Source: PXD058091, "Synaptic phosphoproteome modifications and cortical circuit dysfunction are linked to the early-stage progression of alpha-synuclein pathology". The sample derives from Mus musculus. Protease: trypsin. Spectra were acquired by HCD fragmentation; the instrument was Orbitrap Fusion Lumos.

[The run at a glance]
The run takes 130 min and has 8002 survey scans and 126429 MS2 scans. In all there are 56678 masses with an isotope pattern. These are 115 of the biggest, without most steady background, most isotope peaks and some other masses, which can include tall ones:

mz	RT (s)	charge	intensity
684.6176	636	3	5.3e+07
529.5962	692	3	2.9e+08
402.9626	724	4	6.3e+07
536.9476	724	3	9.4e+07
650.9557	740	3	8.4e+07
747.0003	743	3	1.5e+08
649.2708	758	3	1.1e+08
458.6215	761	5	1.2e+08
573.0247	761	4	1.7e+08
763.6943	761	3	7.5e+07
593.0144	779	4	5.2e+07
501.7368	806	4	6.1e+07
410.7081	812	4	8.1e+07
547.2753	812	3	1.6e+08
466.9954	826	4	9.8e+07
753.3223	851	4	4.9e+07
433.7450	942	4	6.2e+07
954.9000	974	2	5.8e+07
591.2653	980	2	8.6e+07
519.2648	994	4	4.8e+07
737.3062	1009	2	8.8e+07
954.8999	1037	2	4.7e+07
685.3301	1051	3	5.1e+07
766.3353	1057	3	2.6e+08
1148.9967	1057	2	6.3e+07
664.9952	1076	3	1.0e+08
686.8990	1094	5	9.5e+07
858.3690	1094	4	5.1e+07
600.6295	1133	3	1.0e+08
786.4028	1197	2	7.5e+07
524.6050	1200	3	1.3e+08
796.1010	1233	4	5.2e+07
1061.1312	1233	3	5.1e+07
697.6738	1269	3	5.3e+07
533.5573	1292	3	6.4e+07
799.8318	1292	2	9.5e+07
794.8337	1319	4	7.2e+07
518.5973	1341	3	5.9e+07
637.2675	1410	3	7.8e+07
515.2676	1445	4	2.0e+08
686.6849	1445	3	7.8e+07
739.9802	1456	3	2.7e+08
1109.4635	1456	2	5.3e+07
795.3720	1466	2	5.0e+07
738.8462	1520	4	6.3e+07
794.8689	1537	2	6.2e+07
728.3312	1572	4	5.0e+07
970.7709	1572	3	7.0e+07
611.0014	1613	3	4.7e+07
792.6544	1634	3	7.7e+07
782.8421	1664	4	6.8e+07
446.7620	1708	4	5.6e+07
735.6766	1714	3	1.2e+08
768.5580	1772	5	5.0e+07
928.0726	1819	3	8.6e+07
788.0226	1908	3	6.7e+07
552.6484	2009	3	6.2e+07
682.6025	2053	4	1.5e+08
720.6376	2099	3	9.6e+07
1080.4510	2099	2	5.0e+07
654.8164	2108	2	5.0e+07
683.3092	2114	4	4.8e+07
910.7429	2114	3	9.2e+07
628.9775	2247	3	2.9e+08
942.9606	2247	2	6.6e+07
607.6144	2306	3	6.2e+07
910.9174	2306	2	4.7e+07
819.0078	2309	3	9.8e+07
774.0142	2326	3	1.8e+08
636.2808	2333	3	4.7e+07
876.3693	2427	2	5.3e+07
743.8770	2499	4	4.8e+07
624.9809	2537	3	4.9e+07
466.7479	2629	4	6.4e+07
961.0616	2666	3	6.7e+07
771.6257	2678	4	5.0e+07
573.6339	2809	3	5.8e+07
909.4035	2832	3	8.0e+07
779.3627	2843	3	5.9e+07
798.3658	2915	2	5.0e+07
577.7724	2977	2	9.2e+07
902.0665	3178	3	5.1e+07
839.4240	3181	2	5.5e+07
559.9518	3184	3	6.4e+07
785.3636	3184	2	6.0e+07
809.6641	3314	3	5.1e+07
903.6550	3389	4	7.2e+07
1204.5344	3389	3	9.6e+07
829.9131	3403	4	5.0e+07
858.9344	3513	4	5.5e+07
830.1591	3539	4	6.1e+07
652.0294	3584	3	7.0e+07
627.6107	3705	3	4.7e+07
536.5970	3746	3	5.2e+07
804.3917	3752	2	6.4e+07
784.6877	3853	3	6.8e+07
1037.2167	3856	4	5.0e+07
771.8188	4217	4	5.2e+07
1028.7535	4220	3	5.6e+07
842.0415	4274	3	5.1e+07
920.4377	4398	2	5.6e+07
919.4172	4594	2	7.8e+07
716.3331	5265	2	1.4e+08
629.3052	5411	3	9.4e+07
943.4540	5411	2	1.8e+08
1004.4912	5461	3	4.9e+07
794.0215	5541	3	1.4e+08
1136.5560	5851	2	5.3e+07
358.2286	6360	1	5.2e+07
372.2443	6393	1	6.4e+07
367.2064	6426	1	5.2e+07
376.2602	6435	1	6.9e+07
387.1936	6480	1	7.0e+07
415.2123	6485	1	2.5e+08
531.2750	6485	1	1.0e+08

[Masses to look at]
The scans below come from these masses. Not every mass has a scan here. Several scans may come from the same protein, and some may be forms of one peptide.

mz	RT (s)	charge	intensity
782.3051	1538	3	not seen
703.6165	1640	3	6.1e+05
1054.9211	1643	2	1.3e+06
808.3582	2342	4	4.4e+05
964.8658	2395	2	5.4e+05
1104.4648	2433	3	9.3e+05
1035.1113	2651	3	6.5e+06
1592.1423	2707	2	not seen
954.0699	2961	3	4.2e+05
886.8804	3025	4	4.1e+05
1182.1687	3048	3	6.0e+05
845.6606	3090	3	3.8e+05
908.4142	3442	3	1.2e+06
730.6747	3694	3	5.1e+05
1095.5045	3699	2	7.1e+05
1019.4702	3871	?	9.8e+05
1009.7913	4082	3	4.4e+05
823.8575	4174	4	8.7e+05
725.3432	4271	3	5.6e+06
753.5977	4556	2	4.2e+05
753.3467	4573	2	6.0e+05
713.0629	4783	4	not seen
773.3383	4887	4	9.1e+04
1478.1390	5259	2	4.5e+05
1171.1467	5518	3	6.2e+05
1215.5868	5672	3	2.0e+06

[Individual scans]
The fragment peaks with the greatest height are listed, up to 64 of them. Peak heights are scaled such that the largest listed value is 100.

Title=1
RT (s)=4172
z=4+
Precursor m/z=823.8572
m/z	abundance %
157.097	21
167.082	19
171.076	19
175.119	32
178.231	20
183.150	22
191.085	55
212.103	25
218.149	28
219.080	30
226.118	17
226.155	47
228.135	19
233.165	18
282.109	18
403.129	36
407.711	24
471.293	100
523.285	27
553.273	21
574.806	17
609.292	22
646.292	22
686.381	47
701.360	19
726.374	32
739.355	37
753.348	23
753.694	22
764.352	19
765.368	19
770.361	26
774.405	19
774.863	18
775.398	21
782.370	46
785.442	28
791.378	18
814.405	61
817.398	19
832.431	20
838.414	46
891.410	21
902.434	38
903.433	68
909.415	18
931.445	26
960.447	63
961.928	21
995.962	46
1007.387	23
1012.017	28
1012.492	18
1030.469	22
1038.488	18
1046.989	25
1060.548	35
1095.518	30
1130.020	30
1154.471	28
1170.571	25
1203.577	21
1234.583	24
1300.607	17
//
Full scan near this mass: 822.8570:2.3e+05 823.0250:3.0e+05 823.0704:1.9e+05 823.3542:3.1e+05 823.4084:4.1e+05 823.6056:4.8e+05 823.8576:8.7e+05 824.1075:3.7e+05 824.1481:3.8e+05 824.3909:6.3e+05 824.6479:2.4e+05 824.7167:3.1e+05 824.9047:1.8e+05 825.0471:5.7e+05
Call: SMS(ph)DPKPLS(ph)PTADESSRAPFQYSEGFTAK via the M+1 peak
Posterior probability: 0.80
Next best: S(ph)MSDPKPLS(ph)PTADESSRAPFQYSEGFTAK via the M+1 peak - 0.05
Labelled peaks (first sequence):
191.09 → a(2)
218.15 → y(2)
219.08 → b(2)
403.13 → b(4)-H3PO4
523.29 → y(5)
739.36 → y(7)
838.41 → y(15)²⁺
902.43 → y(8)
903.43 → y(8)+i
960.45 → y(17)²⁺
995.96 → y(18)²⁺
1012.49 → y(9)-H2O
1030.47 → y(9)
1234.58 → y(23)-H3PO4²⁺

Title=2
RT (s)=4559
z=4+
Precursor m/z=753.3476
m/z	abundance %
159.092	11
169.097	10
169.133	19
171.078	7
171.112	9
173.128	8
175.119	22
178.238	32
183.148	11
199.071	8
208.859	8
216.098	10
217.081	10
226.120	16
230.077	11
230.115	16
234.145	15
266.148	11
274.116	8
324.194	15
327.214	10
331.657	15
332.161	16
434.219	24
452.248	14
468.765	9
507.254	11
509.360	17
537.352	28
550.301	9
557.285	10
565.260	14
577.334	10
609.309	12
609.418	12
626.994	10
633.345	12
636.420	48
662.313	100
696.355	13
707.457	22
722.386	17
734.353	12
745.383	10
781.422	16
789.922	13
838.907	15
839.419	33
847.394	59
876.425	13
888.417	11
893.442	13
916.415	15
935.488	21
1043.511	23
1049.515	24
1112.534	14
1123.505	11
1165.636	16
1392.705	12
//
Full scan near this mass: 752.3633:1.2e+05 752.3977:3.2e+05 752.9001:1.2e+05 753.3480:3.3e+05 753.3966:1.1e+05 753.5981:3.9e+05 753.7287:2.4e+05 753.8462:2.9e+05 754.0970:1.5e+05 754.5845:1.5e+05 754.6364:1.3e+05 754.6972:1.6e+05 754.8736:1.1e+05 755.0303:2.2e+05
Call: GRIPIVAQNSEEES(ph)PLS(ph)PVGQPMGMAR
Posterior probability: 0.85
Labelled peaks:
175.12 → y(1)
327.21 → b(3)
331.66 → y(6)²⁺
434.22 → y(4)
509.36 → a(5)
537.35 → b(5)
565.26 → y(5)
636.42 → b(6)
662.31 → y(6)
707.46 → b(7)
847.39 → y(8)
1043.51 → y(10)
1112.53 → y(11)-H3PO4
1165.64 → b(11)

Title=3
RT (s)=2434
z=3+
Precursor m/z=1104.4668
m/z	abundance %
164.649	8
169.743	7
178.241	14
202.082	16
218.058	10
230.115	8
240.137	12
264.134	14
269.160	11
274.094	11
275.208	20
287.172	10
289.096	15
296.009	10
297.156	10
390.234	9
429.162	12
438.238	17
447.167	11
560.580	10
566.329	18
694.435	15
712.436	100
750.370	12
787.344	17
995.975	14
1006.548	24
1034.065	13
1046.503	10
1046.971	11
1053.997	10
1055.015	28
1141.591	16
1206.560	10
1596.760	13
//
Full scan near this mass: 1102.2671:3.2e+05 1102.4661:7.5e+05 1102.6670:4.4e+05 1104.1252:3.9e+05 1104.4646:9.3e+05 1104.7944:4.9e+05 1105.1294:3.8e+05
Call: GGSLGC(cam)QTETDPDTQS(ph)PPYMGATS(ph)PPKDKK via the M+1 peak
Posterior probability: 0.40
Next best: GGSLGC(cam)QTETDPDT(ph)QSPPYMGATS(ph)PPKDKK via the M+1 peak - 0.05
Labelled peaks (first sequence):
202.08 → b(3)
230.12 → int. GAT
275.21 → y(2)
297.16 → b(4)-H2O
390.23 → y(3)
429.16 → int. TDPD
438.24 → int. PPKD
447.17 → int. GC(cam)QT
566.33 → int. PPKDK
712.44 → y(6)
1596.76 → y(14)

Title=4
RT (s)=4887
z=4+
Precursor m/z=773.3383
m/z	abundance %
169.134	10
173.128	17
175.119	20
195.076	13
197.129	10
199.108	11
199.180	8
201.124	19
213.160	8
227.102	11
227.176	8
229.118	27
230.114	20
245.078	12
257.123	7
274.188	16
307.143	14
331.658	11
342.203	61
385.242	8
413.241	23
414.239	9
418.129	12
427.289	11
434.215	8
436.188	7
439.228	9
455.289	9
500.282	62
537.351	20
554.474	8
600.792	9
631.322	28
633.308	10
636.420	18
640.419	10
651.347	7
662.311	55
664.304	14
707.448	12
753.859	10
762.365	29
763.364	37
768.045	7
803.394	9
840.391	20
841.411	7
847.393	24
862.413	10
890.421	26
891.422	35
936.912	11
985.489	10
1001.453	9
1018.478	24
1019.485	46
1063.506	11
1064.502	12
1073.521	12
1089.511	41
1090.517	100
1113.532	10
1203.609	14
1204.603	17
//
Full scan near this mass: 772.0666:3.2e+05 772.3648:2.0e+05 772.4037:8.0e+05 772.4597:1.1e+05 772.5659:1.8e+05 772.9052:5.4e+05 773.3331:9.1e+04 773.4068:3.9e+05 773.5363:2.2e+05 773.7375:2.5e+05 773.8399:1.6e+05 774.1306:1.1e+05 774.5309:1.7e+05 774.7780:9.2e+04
Relative to scan 2, the neutral mass is about 79.96 Da heavier. The peaks in common include scan 2's b(5), b(6), b(7), y(1), y(4), y(6), y(6)²⁺ and y(8).
Call: GRIPIVAQNS(ph)EEES(ph)PLS(ph)PVGQPMGMAR
Posterior probability: 0.80
Labelled peaks:
175.12 → y(1)
331.66 → y(6)²⁺
434.22 → y(4)
537.35 → b(5)
636.42 → b(6)
662.31 → y(6)
707.45 → b(7)
847.39 → y(8)

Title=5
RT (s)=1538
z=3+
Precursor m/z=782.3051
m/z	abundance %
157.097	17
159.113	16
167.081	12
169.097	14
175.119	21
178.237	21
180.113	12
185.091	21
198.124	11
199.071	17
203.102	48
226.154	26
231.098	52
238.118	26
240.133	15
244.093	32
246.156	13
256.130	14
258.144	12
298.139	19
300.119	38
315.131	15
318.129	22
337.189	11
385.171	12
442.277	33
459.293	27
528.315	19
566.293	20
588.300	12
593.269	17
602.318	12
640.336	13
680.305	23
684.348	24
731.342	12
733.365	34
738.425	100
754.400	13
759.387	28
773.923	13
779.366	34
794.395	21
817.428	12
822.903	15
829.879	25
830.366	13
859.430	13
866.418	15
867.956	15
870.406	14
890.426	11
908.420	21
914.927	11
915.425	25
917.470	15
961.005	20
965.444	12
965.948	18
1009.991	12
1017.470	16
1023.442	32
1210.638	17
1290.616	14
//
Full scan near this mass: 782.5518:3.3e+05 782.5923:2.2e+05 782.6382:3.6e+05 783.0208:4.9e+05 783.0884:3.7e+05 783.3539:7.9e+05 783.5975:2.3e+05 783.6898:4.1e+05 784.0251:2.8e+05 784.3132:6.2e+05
Call: RASYDSVEDS(ph)S(ph)ESENSPVAR
Posterior probability: 0.65
Next best: RASYDSVEDSSES(ph)ENS(ph)PVAR - 0.15
Labelled peaks (first sequence):
175.12 → y(1)
246.16 → y(2)
442.28 → y(4)
593.27 → b(5)
680.31 → b(6)
779.37 → b(7)
859.43 → y(8)
908.42 → b(8)
1023.44 → b(9)

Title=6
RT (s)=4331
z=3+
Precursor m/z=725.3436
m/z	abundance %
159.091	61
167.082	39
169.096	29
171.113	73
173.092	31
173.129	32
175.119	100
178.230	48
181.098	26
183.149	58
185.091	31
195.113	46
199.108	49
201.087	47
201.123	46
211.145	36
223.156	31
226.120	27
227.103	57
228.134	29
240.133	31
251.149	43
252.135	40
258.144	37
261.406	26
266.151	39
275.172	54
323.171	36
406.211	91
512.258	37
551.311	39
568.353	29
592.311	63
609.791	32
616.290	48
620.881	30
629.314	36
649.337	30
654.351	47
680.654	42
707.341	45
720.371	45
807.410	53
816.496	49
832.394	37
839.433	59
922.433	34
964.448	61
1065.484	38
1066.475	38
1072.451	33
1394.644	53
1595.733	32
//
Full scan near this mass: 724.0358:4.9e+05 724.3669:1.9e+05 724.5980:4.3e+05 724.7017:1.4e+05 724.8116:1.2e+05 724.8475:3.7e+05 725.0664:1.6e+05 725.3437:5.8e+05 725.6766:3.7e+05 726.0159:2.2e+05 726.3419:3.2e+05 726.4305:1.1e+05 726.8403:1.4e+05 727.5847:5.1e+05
Call: LPTAVSLYS(ph)PTDEQSVMQK
Posterior probability: 0.80
Next best: LPTAVS(ph)LYSPTDEQSVMQK - 0.10
Labelled peaks (first sequence):
183.15 → a(2)
211.15 → b(2)
258.14 → y(2)-NH3
275.17 → y(2)
406.21 → y(3)
592.31 → y(5)
616.29 → y(11)-H3PO4²⁺
720.37 → y(6)
832.39 → y(7)-NH3
964.45 → y(8)
1065.48 → y(9)

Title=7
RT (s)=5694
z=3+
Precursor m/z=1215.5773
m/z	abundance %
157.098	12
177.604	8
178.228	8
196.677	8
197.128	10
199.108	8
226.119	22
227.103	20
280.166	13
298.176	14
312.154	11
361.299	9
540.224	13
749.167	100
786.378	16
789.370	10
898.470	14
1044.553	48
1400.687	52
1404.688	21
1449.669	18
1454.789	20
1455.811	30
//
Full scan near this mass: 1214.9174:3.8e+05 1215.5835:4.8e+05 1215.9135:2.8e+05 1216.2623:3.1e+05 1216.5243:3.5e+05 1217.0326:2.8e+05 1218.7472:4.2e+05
Call: S(ph)PQGLSDTGYSSDGISGSLGEIPSLIPSDEKDLLK via the M+2 peak
Posterior probability: 0.20
Next best: SPQGLSDTGYSSDGISGS(ph)LGEIPSLIPSDEKDLLK via the M+2 peak - 0.05; SPQGLSDTGYSSDGIS(ph)GSLGEIPSLIPSDEKDLLK via the M+2 peak - 0.05; SPQGLSDTGYSS(ph)DGISGSLGEIPSLIPSDEKDLLK via the M+2 peak - 0.05
Labelled peaks (first sequence):
1044.55 → y(9)
1454.79 → y(13)

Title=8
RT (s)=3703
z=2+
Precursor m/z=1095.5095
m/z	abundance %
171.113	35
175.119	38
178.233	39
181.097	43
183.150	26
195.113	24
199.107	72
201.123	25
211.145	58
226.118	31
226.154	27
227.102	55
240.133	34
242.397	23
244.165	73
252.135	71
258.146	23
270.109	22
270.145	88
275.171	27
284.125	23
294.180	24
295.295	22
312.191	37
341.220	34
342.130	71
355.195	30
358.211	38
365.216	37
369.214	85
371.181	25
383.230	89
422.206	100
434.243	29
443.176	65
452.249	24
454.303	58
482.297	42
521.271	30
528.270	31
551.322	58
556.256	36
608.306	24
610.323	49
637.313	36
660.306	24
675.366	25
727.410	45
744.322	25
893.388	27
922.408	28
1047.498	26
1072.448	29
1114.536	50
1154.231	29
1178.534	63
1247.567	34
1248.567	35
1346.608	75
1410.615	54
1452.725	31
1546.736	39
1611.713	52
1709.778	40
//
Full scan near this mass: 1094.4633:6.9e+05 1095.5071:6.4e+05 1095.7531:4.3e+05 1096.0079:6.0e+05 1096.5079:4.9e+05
Call: LPTAVSLYS(ph)PTDEQSVM(ox)QK
Posterior probability: 0.98
Labelled peaks:
183.15 → a(2)
211.15 → b(2)
252.14 → int. PTA-H2O
258.15 → y(2)-NH3
270.15 → int. PTA
275.17 → y(2)
294.18 → b(3)-H2O
312.19 → b(3)
358.21 → y(3)-CH4SO
365.22 → b(4)-H2O
369.21 → int. PTAV
383.23 → b(4)
422.21 → y(3)
443.18 → int. PTDE
454.30 → a(5)
482.30 → b(5)
521.27 → y(4)
551.32 → b(6)-H2O
608.31 → y(5)
1114.54 → y(10)-CH4SO
1178.53 → y(10)
1410.62 → y(12)-H3PO4

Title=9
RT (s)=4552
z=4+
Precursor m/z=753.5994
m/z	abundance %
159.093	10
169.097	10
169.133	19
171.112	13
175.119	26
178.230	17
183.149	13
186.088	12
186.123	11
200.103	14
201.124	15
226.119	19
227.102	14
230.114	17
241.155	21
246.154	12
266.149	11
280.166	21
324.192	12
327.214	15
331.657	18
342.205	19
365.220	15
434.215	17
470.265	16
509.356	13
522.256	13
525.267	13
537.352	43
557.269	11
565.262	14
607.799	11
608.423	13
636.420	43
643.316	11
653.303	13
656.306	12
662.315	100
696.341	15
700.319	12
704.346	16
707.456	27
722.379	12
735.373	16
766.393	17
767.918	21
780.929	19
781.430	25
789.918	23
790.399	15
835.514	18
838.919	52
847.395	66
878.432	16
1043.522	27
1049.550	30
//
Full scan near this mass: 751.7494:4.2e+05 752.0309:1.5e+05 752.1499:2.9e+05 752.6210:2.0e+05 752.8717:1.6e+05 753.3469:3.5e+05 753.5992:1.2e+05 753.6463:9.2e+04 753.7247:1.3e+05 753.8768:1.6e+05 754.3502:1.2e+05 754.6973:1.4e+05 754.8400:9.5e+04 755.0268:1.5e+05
Call: GRIPIVAQNSEEES(ph)PLS(ph)PVGQPMGMAR via the M+1 peak
Posterior probability: 0.45
Next best: GRIPIVAQNS(ph)EEES(ph)PLSPVGQPMGMAR via the M+1 peak - 0.30; GRIPIVAQNS(ph)EEESPLS(ph)PVGQPMGMAR via the M+1 peak - 0.15
Labelled peaks (first sequence):
171.11 → int. VA
175.12 → y(1)
186.09 → int. GQ
200.10 → int. AQ
226.12 → int. QP
246.15 → y(2)
327.21 → b(3)
331.66 → y(6)²⁺
434.22 → y(4)
509.36 → a(5)
522.26 → y(10)²⁺
537.35 → b(5)
565.26 → y(5)
608.42 → a(6)
636.42 → b(6)
653.30 → y(12)-H2O²⁺
662.32 → y(6)
707.46 → b(7)
835.51 → b(8)
847.40 → y(8)
1043.52 → y(10)

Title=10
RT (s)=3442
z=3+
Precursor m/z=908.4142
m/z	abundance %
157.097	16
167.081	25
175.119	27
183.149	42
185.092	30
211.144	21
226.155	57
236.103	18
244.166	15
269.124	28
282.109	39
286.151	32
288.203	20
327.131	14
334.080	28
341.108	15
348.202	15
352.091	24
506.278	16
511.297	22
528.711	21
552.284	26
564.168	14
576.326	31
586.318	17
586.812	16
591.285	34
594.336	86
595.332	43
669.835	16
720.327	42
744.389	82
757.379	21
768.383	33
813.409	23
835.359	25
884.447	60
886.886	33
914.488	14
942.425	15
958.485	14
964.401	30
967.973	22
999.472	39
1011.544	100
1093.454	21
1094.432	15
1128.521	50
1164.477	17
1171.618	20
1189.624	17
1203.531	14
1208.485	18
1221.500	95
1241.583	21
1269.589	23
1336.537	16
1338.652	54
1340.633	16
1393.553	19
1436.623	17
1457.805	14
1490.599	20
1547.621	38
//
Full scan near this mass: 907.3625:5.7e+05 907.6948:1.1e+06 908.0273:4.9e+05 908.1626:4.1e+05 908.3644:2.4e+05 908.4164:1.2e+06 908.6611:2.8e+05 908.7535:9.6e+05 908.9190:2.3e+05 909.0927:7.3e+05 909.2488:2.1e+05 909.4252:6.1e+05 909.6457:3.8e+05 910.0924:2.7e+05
Call: ERPKTPPSNLS(ph)PIEDAS(ph)PTEELR
Posterior probability: 0.45
Next best: ERPKT(ph)PPSNLSPIEDAS(ph)PTEELR - 0.45; ERPKTPPS(ph)NLSPIEDAS(ph)PTEELR - 0.10
Labelled peaks (first sequence):
175.12 → y(1)
269.12 → b(2)-NH3
286.15 → b(2)
288.20 → y(2)
511.30 → b(4)
594.34 → b(5)-H2O
669.84 → y(12)-H3PO4²⁺
744.39 → y(6)
813.41 → y(7)-H3PO4
884.45 → y(8)-H3PO4
999.47 → y(9)-H3PO4
1128.52 → y(10)-H3PO4
1189.62 → b(11)-H3PO4
1208.49 → y(10)-H2O
1269.59 → b(11)-H2O
1338.65 → y(12)-H3PO4
1436.62 → y(12)

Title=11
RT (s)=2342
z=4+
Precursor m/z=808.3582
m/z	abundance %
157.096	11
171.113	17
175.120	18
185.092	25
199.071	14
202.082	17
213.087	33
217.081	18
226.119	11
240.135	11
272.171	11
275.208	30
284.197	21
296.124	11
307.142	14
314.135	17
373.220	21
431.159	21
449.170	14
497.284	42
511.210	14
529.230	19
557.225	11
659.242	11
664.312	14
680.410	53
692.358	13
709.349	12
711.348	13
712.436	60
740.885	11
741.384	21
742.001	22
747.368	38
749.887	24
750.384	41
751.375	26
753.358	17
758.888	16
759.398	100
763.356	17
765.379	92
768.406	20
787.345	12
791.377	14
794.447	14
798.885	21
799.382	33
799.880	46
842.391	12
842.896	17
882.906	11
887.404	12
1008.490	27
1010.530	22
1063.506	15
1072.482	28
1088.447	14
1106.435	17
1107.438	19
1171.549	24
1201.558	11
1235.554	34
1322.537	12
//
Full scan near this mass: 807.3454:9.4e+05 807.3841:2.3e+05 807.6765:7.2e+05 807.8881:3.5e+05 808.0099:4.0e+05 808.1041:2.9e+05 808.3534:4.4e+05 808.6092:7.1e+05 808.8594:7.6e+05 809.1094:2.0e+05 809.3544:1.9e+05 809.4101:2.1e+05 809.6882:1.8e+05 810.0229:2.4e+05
Call: GGSLGC(cam)QTETDPDTQSPPY(ph)MGATSPPKDKK
Posterior probability: 0.45
Next best: GGSLGC(cam)QTETDPDTQSPPYMGATS(ph)PPKDKK - 0.10
Labelled peaks (first sequence):
202.08 → b(3)
275.21 → y(2)
712.44 → y(6)
798.89 → y(14)²⁺
799.38 → y(14)²⁺+i
799.88 → y(14)²⁺+2i
842.39 → y(15)²⁺
842.90 → y(15)²⁺+i
1088.45 → b(11)-H2O
1106.44 → b(11)
1107.44 → b(11)+i
1235.55 → y(22)²⁺

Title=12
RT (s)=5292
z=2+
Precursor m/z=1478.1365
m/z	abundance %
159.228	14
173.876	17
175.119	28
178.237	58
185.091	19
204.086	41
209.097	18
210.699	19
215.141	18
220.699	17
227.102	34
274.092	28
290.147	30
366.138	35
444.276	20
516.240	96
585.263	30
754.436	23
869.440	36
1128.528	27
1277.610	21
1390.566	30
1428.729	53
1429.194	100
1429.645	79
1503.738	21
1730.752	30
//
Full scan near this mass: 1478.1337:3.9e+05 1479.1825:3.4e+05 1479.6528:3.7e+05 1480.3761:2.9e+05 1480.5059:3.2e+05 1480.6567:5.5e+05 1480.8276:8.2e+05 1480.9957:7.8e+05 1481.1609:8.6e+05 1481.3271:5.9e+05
Call: KTTLYFDEEPELEMESLTDS(ph)PEDR via the M+1 peak
Posterior probability: 0.80
Labelled peaks:
175.12 → y(1)
290.15 → y(2)
444.28 → b(4)
516.24 → y(4)
585.26 → y(5)-H3PO4
869.44 → b(7)
1390.57 → b(23)²⁺

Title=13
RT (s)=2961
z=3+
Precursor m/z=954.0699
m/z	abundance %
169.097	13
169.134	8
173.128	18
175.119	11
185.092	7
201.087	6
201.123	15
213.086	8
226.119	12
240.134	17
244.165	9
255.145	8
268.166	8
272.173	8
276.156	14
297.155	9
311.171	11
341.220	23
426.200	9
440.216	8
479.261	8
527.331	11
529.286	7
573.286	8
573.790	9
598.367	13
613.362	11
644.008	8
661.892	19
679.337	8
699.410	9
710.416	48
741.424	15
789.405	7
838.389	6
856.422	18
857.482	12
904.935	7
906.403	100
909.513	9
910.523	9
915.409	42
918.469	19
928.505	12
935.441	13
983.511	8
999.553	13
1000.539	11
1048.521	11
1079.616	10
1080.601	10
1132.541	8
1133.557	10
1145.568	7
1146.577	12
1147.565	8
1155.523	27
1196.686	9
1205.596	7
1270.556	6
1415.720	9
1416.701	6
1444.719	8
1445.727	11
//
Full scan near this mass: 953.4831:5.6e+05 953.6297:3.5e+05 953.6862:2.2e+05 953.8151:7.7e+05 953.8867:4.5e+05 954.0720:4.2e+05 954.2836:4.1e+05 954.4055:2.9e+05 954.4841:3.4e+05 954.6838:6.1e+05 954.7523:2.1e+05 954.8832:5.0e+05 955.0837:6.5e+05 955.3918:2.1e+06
Call: GGSLGC(cam)QTETDPDTQS(ph)PPYMGATSPPK via the M+1 peak
Posterior probability: 0.35
Next best: GGSLGC(cam)QTETDPDT(ph)QSPPYMGATSPPK via the M+1 peak - 0.05
Labelled peaks (first sequence):
244.17 → y(2)
297.16 → b(4)-H2O
341.22 → y(3)
573.29 → y(11)²⁺
573.79 → y(11)²⁺+i
1048.52 → y(10)
1145.57 → y(11)
1146.58 → y(11)+i

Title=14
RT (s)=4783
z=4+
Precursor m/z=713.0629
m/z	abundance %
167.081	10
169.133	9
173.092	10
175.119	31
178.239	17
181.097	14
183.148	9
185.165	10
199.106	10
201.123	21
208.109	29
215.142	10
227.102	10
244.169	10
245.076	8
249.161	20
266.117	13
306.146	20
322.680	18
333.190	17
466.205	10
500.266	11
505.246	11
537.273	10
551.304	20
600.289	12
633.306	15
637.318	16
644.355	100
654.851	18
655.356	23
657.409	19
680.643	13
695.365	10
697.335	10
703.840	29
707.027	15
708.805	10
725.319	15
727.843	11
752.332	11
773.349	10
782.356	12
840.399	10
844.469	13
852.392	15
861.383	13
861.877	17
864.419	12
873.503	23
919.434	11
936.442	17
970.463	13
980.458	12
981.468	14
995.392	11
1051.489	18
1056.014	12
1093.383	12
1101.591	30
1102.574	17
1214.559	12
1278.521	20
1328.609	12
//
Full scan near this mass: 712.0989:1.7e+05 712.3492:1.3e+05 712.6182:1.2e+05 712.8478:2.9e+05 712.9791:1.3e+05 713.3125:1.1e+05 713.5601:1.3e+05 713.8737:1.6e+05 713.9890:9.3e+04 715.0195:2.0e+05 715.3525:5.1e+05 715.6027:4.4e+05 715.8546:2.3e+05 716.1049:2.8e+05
Call: SSMASS(ph)PISSISADSFYADIDHHTSR
Posterior probability: 0.35
Next best: S(ph)SMASSPISSISADSFYADIDHHTSR - 0.15; SS(ph)MASSPISSISADSFYADIDHHTSR - 0.10; SSMAS(ph)SPISSISADSFYADIDHHTSR - 0.10
Labelled peaks (first sequence):
175.12 → y(1)
500.27 → y(4)
637.32 → y(5)
708.81 → prec-NH3⁴⁺
752.33 → y(6)
773.35 → y(13)-H2O²⁺
782.36 → y(13)²⁺
861.38 → y(15)²⁺
980.46 → y(8)
981.47 → y(8)+i
1051.49 → y(9)
1214.56 → y(10)

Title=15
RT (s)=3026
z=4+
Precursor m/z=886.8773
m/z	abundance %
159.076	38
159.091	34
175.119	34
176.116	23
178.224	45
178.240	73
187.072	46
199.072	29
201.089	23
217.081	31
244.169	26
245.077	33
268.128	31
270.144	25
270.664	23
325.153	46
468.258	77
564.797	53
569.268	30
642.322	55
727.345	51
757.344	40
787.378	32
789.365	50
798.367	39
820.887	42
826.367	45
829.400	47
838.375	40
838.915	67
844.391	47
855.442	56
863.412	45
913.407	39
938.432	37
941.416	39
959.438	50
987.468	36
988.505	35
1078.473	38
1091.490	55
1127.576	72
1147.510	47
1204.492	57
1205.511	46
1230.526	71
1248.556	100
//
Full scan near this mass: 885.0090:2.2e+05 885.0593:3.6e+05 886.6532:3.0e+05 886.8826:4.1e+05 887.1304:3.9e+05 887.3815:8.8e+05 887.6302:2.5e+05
Call: GEGSSSLHASSFTPGTS(ph)PTSVSSLDEDSDSSPSHK
Posterior probability: 0.50
Next best: GEGSSSLHASSFTPGT(ph)SPTSVSSLDEDSDSSPSHK - 0.10; GEGSSSLHASSFTPGTSPTS(ph)VSSLDEDSDSSPSHK - 0.10; GEGSSSLHASSFTPGTSPTSVS(ph)SLDEDSDSSPSHK - 0.05
Labelled peaks (first sequence):
159.08 → a(2)
187.07 → b(2)
468.26 → y(4)
642.32 → y(6)
757.34 → y(7)
826.37 → b(9)
844.39 → y(8)
913.41 → b(10)
1147.51 → b(12)
1230.53 → b(13)-H2O
1248.56 → b(13)

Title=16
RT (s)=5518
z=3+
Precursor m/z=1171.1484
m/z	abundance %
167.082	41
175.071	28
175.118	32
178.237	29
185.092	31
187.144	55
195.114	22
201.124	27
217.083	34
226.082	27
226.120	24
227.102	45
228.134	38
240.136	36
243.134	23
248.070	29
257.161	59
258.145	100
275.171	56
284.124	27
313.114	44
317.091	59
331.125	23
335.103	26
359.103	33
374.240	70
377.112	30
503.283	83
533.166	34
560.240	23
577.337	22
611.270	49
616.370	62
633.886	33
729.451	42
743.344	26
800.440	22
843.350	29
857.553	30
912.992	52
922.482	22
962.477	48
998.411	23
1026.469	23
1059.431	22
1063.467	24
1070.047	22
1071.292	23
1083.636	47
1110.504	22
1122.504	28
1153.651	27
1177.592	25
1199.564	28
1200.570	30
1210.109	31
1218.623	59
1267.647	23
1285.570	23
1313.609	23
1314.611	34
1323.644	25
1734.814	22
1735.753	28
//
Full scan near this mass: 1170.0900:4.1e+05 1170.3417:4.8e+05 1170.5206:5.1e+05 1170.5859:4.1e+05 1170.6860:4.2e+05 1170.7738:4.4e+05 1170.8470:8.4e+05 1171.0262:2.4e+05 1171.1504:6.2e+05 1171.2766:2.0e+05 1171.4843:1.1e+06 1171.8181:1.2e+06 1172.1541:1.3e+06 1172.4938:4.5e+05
Call: SSC(cam)SEYS(ph)PS(ph)IESDPEGFEIS(ph)PEKIIEVQK
Posterior probability: 0.45
Next best: SSC(cam)SEY(ph)S(ph)PSIESDPEGFEIS(ph)PEKIIEVQK - 0.20; SSC(cam)S(ph)EYS(ph)PSIESDPEGFEIS(ph)PEKIIEVQK - 0.10
Labelled peaks (first sequence):
175.07 → b(2)
257.16 → y(2)-H2O
258.15 → y(2)-NH3
275.17 → y(2)
284.12 → int. PEG
317.09 → b(3)-H2O
335.10 → b(3)
359.10 → int. C(cam)SE-H2O
374.24 → y(3)
377.11 → int. C(cam)SE
503.28 → y(4)
533.17 → b(5)-H2O
560.24 → int. PEGFE
616.37 → y(5)
729.45 → y(6)
857.55 → y(7)
912.99 → y(16)-H3PO4²⁺
1083.64 → y(9)

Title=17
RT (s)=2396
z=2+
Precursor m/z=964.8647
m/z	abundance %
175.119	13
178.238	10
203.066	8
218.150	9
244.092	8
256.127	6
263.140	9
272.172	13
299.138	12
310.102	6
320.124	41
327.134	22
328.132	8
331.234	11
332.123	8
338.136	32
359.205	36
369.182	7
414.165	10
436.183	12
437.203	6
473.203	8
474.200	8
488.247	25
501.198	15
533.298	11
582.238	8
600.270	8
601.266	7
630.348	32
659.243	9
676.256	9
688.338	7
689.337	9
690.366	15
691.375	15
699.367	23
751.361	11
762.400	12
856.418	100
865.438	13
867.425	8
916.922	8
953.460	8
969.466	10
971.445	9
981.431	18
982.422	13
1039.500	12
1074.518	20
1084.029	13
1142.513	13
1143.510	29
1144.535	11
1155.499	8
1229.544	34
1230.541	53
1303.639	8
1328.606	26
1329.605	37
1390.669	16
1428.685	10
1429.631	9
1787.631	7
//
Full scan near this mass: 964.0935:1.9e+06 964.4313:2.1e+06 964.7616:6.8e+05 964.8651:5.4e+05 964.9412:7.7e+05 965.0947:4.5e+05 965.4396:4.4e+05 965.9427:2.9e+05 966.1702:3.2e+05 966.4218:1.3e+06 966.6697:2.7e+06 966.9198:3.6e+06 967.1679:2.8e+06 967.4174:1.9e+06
Call: DSFS(ph)QESSPSS(ph)PSDLAK
Posterior probability: 0.65
Next best: DSFSQESS(ph)PSS(ph)PSDLAK - 0.10; DSFSQES(ph)SPSS(ph)PSDLAK - 0.05
Labelled peaks (first sequence):
203.07 → b(2)
218.15 → y(2)
331.23 → y(3)
332.12 → b(3)-H2O
533.30 → y(5)
630.35 → y(6)
676.26 → b(6)-H3PO4
699.37 → y(7)-H3PO4
981.43 → y(9)
1155.50 → y(11)

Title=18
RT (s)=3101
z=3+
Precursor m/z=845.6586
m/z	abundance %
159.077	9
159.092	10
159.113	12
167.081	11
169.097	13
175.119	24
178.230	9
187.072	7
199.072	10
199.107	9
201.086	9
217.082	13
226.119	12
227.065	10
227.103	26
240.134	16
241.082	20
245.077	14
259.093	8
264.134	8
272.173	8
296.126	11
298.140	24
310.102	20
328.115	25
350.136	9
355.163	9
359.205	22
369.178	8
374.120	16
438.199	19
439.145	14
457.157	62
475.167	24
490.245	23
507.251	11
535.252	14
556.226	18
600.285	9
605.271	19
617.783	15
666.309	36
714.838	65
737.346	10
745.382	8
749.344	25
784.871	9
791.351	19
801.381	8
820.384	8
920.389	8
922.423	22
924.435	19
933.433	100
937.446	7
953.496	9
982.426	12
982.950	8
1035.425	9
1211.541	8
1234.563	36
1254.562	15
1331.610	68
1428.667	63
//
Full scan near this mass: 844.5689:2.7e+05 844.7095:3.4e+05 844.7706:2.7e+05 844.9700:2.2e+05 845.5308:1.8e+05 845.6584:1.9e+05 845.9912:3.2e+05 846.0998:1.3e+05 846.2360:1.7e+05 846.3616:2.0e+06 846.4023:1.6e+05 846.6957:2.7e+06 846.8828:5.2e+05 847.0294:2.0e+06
Call: S(ph)VDTSVQTDDEDQDEWDMPSR
Posterior probability: 0.70
Next best: SVDTS(ph)VQTDDEDQDEWDMPSR - 0.10
Labelled peaks (first sequence):
159.09 → W immonium
169.10 → b(2)-H3PO4
175.12 → y(1)
359.21 → y(3)
490.25 → y(4)
605.27 → y(5)
791.35 → y(6)
920.39 → y(7)
1035.43 → y(8)

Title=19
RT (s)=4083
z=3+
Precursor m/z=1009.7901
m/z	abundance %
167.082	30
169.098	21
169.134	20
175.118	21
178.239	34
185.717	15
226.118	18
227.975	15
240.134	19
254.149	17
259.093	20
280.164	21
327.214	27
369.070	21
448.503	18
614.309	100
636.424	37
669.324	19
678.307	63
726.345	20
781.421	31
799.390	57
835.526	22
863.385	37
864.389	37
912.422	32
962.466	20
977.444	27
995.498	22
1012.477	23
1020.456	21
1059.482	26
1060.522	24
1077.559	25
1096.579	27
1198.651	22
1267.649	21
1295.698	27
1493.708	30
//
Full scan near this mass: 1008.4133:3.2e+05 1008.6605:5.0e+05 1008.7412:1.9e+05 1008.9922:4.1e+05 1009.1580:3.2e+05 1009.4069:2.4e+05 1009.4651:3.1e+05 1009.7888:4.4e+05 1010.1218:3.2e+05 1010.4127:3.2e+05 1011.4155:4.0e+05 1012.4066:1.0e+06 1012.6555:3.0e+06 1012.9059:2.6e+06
Call: GRIPIVAQNSEEES(ph)PLS(ph)PVGQPM(ox)GMAR via the M+1 peak
Posterior probability: 0.55
Next best: GRIPIVAQNS(ph)EEESPLS(ph)PVGQPM(ox)GMAR via the M+1 peak - 0.15; GRIPIVAQNS(ph)EEES(ph)PLSPVGQPM(ox)GMAR via the M+1 peak - 0.10; GRIPIVAQNS(ph)EEES(ph)PLSPVGQPMGM(ox)AR via the M+1 peak - 0.05
Labelled peaks (first sequence):
175.12 → y(1)
254.15 → int. PVG
327.21 → b(3)
614.31 → y(6)-CH4SO
636.42 → b(6)
678.31 → y(6)
799.39 → y(8)-CH4SO
835.53 → b(8)
863.39 → y(8)
864.39 → y(8)+i
962.47 → y(9)

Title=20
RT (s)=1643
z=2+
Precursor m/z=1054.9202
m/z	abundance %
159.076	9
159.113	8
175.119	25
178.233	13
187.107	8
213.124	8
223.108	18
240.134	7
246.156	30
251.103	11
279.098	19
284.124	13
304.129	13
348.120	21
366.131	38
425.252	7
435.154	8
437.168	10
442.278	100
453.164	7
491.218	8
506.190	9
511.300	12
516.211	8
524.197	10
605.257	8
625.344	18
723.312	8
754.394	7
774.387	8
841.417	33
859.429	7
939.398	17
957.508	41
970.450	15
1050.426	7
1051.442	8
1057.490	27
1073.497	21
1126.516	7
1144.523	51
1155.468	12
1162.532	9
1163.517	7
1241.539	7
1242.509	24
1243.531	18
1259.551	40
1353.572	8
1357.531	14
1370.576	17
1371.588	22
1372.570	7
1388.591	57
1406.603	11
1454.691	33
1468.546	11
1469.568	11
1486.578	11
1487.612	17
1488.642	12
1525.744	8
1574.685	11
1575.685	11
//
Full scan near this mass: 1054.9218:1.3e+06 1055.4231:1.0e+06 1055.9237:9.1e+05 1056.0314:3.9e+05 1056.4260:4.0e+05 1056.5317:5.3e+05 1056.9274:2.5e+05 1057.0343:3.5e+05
Call: ASYDSVEDSSESENS(ph)PVAR
Posterior probability: 0.99
Labelled peaks:
159.08 → b(2)
159.11 → int. SV-CO
175.12 → y(1)
187.11 → int. SV
223.11 → int. SY-CO
246.16 → y(2)
251.10 → int. SY
279.10 → int. YD
304.13 → b(3)-H2O
348.12 → int. SYD-H2O
366.13 → int. SYD
425.25 → y(4)-NH3
437.17 → b(4)
442.28 → y(4)
453.16 → int. SYDS
506.19 → b(5)-H2O
511.30 → y(5)-H3PO4
524.20 → b(5)
605.26 → b(6)-H2O
625.34 → y(6)-H3PO4
723.31 → y(6)
754.39 → y(7)-H3PO4
841.42 → y(8)-H3PO4
939.40 → y(8)
970.45 → y(9)-H3PO4
1050.43 → y(9)-H2O
1057.49 → y(10)-H3PO4
1144.52 → y(11)-H3PO4
1155.47 → y(10)
1242.51 → y(11)
1259.55 → y(12)-H3PO4
1357.53 → y(12)
1388.59 → y(13)-H3PO4
1468.55 → y(13)-H2O
1486.58 → y(13)
1574.69 → y(15)-H3PO4
1575.69 → y(15)-H3PO4+i

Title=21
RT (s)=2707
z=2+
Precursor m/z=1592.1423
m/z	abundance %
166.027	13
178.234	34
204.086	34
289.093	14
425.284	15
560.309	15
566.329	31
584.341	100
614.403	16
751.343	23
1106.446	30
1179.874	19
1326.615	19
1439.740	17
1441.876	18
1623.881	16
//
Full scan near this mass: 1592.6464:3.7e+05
Call: GGSLGC(cam)QTETDPDTQS(ph)PPYMGATS(ph)PPKDK via the M+1 peak
Posterior probability: 0.35
Next best: GGSLGC(cam)QTETDPDTQSPPY(ph)MGATS(ph)PPKDK via the M+1 peak - 0.05; GGSLGC(cam)QTETDPDT(ph)QSPPYMGATS(ph)PPKDK via the M+1 peak - 0.05
Labelled peaks (first sequence):
566.33 → y(5)-H2O
584.34 → y(5)
751.34 → y(6)
1106.45 → b(11)

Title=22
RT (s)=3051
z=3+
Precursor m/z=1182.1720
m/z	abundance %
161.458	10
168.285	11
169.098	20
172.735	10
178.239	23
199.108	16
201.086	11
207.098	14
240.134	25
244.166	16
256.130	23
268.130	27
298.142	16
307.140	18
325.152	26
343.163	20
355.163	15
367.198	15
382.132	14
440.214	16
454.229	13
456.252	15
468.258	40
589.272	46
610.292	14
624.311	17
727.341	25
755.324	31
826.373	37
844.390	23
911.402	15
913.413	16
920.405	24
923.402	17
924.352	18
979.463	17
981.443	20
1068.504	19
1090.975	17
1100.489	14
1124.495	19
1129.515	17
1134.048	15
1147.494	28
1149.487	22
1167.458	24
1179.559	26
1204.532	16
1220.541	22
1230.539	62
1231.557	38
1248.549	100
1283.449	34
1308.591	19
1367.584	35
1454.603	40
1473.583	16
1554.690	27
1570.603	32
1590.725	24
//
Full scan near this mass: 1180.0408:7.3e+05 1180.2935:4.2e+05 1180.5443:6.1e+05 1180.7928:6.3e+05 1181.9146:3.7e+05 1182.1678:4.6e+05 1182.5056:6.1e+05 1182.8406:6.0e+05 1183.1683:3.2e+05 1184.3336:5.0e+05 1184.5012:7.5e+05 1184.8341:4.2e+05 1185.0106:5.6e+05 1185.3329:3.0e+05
Call: GEGSSSLHASSFTPGTSPTSVSSLDEDSDSS(ph)PSHK
Posterior probability: 0.80
Next best: GEGSSSLHASSFTPGTSPTSVSSLDEDSDS(ph)SPSHK - 0.10
Labelled peaks (first sequence):
256.13 → int. TPG
343.16 → int. PGTS
440.21 → int. PGTSP
468.26 → y(4)
624.31 → y(6)-H3PO4
727.34 → a(8)
755.32 → b(8)
826.37 → b(9)
844.39 → b(18)²⁺
913.41 → b(10)
924.35 → y(8)
1147.49 → b(12)
1149.49 → prec-H3PO4³⁺
1230.54 → b(13)-H2O
1248.55 → b(13)
1283.45 → y(11)
1570.60 → y(14)
1590.73 → b(17)

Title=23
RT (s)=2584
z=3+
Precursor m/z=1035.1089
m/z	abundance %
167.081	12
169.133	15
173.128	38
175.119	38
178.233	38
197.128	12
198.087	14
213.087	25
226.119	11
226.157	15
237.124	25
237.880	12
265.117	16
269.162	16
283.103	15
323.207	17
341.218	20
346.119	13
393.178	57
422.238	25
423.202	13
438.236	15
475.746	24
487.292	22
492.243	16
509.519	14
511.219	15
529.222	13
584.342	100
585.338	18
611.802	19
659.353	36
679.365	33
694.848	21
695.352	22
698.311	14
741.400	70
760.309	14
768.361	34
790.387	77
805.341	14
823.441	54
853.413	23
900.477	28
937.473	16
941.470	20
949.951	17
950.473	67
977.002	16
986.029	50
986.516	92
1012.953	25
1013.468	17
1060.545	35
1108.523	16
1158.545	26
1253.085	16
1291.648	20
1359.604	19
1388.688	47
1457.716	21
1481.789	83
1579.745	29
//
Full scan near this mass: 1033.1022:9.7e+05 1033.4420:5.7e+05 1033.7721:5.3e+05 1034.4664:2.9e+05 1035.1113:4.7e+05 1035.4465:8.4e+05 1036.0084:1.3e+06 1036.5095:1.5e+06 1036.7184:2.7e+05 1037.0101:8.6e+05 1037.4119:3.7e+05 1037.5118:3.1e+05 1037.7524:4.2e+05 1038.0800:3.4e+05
Call: GGSLGC(cam)QTETDPDTQS(ph)PPYMGATSPPKDK via the M+1 peak
Posterior probability: 0.85
Labelled peaks:
422.24 → y(8)²⁺
487.29 → y(4)
584.34 → y(5)
694.85 → y(13)²⁺
695.35 → y(13)²⁺+i
900.48 → y(9)
949.95 → y(18)-H3PO4²⁺
1291.65 → y(12)
1388.69 → y(13)
1457.72 → y(14)-H3PO4

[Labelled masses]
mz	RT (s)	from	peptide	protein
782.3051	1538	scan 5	RASYDSVEDS(ph)S(ph)ESENSPVAR (uncertain)	Pclo, if the peptide is right
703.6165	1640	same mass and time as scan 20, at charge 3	ASYDSVEDSSESENS(ph)PVAR	Pclo
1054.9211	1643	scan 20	ASYDSVEDSSESENS(ph)PVAR	Pclo
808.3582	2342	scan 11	GGSLGC(cam)QTETDPDTQSPPY(ph)MGATSPPKDKK (only a guess)	Pclo, if the peptide is right
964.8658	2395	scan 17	DSFS(ph)QESSPSS(ph)PSDLAK (uncertain)	Pclo, if the peptide is right
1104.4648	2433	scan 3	GGSLGC(cam)QTETDPDTQS(ph)PPYMGATS(ph)PPKDKK via the M+1 peak (only a guess)	Pclo, if the peptide is right
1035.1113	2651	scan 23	GGSLGC(cam)QTETDPDTQS(ph)PPYMGATSPPKDK via the M+1 peak	Pclo
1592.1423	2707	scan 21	GGSLGC(cam)QTETDPDTQS(ph)PPYMGATS(ph)PPKDK via the M+1 peak (only a guess)	Pclo, if the peptide is right
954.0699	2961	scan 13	GGSLGC(cam)QTETDPDTQS(ph)PPYMGATSPPK via the M+1 peak (only a guess)	Pclo, if the peptide is right
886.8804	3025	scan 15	GEGSSSLHASSFTPGTS(ph)PTSVSSLDEDSDSSPSHK (only a guess)	Pclo, if the peptide is right
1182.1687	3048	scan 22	GEGSSSLHASSFTPGTSPTSVSSLDEDSDSS(ph)PSHK (site uncertain)	Pclo
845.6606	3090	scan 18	S(ph)VDTSVQTDDEDQDEWDMPSR (site uncertain)	Pclo
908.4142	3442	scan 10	ERPKTPPSNLS(ph)PIEDAS(ph)PTEELR (site uncertain)	Pclo
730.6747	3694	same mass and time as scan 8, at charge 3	LPTAVSLYS(ph)PTDEQSVM(ox)QK	Pclo
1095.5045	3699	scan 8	LPTAVSLYS(ph)PTDEQSVM(ox)QK	Pclo
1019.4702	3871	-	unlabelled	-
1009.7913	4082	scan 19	GRIPIVAQNSEEES(ph)PLS(ph)PVGQPM(ox)GMAR via the M+1 peak (site uncertain)	Pclo
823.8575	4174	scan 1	SMS(ph)DPKPLS(ph)PTADESSRAPFQYSEGFTAK via the M+1 peak (site uncertain)	Pclo
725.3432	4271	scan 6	LPTAVSLYS(ph)PTDEQSVMQK (site uncertain)	Pclo
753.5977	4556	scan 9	GRIPIVAQNSEEES(ph)PLS(ph)PVGQPMGMAR via the M+1 peak (site uncertain)	Pclo
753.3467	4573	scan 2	GRIPIVAQNSEEES(ph)PLS(ph)PVGQPMGMAR	Pclo
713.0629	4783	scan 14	SSMASS(ph)PISSISADSFYADIDHHTSR (only a guess)	Pclo, if the peptide is right
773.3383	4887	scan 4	GRIPIVAQNS(ph)EEES(ph)PLS(ph)PVGQPMGMAR (uncertain)	Pclo, if the peptide is right
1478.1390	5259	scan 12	KTTLYFDEEPELEMESLTDS(ph)PEDR via the M+1 peak (uncertain)	Pclo, if the peptide is right
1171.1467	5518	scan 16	SSC(cam)SEYS(ph)PS(ph)IESDPEGFEIS(ph)PEKIIEVQK (only a guess)	Pclo, if the peptide is right
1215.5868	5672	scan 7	S(ph)PQGLSDTGYSSDGISGSLGEIPSLIPSDEKDLLK via the M+2 peak (only a guess)	Pclo, if the peptide is right

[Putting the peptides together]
- Scans 1, 2, 6, 8, 9, 10, 18, 19, 20, 22 and 23: 8 peptides of Protein piccolo (Pclo, Q9QYX7). These scans cover residues 1443-1461, 1649-1683, 1756-1778, 1821-1839, 3396-3416, 3491-3519, 3608-3636 and 4277-4303 of its 5068 residues. Scans 3, 4, 5, 7, 11, 12, 13, 14, 15, 16, 17 and 21 may belong here too.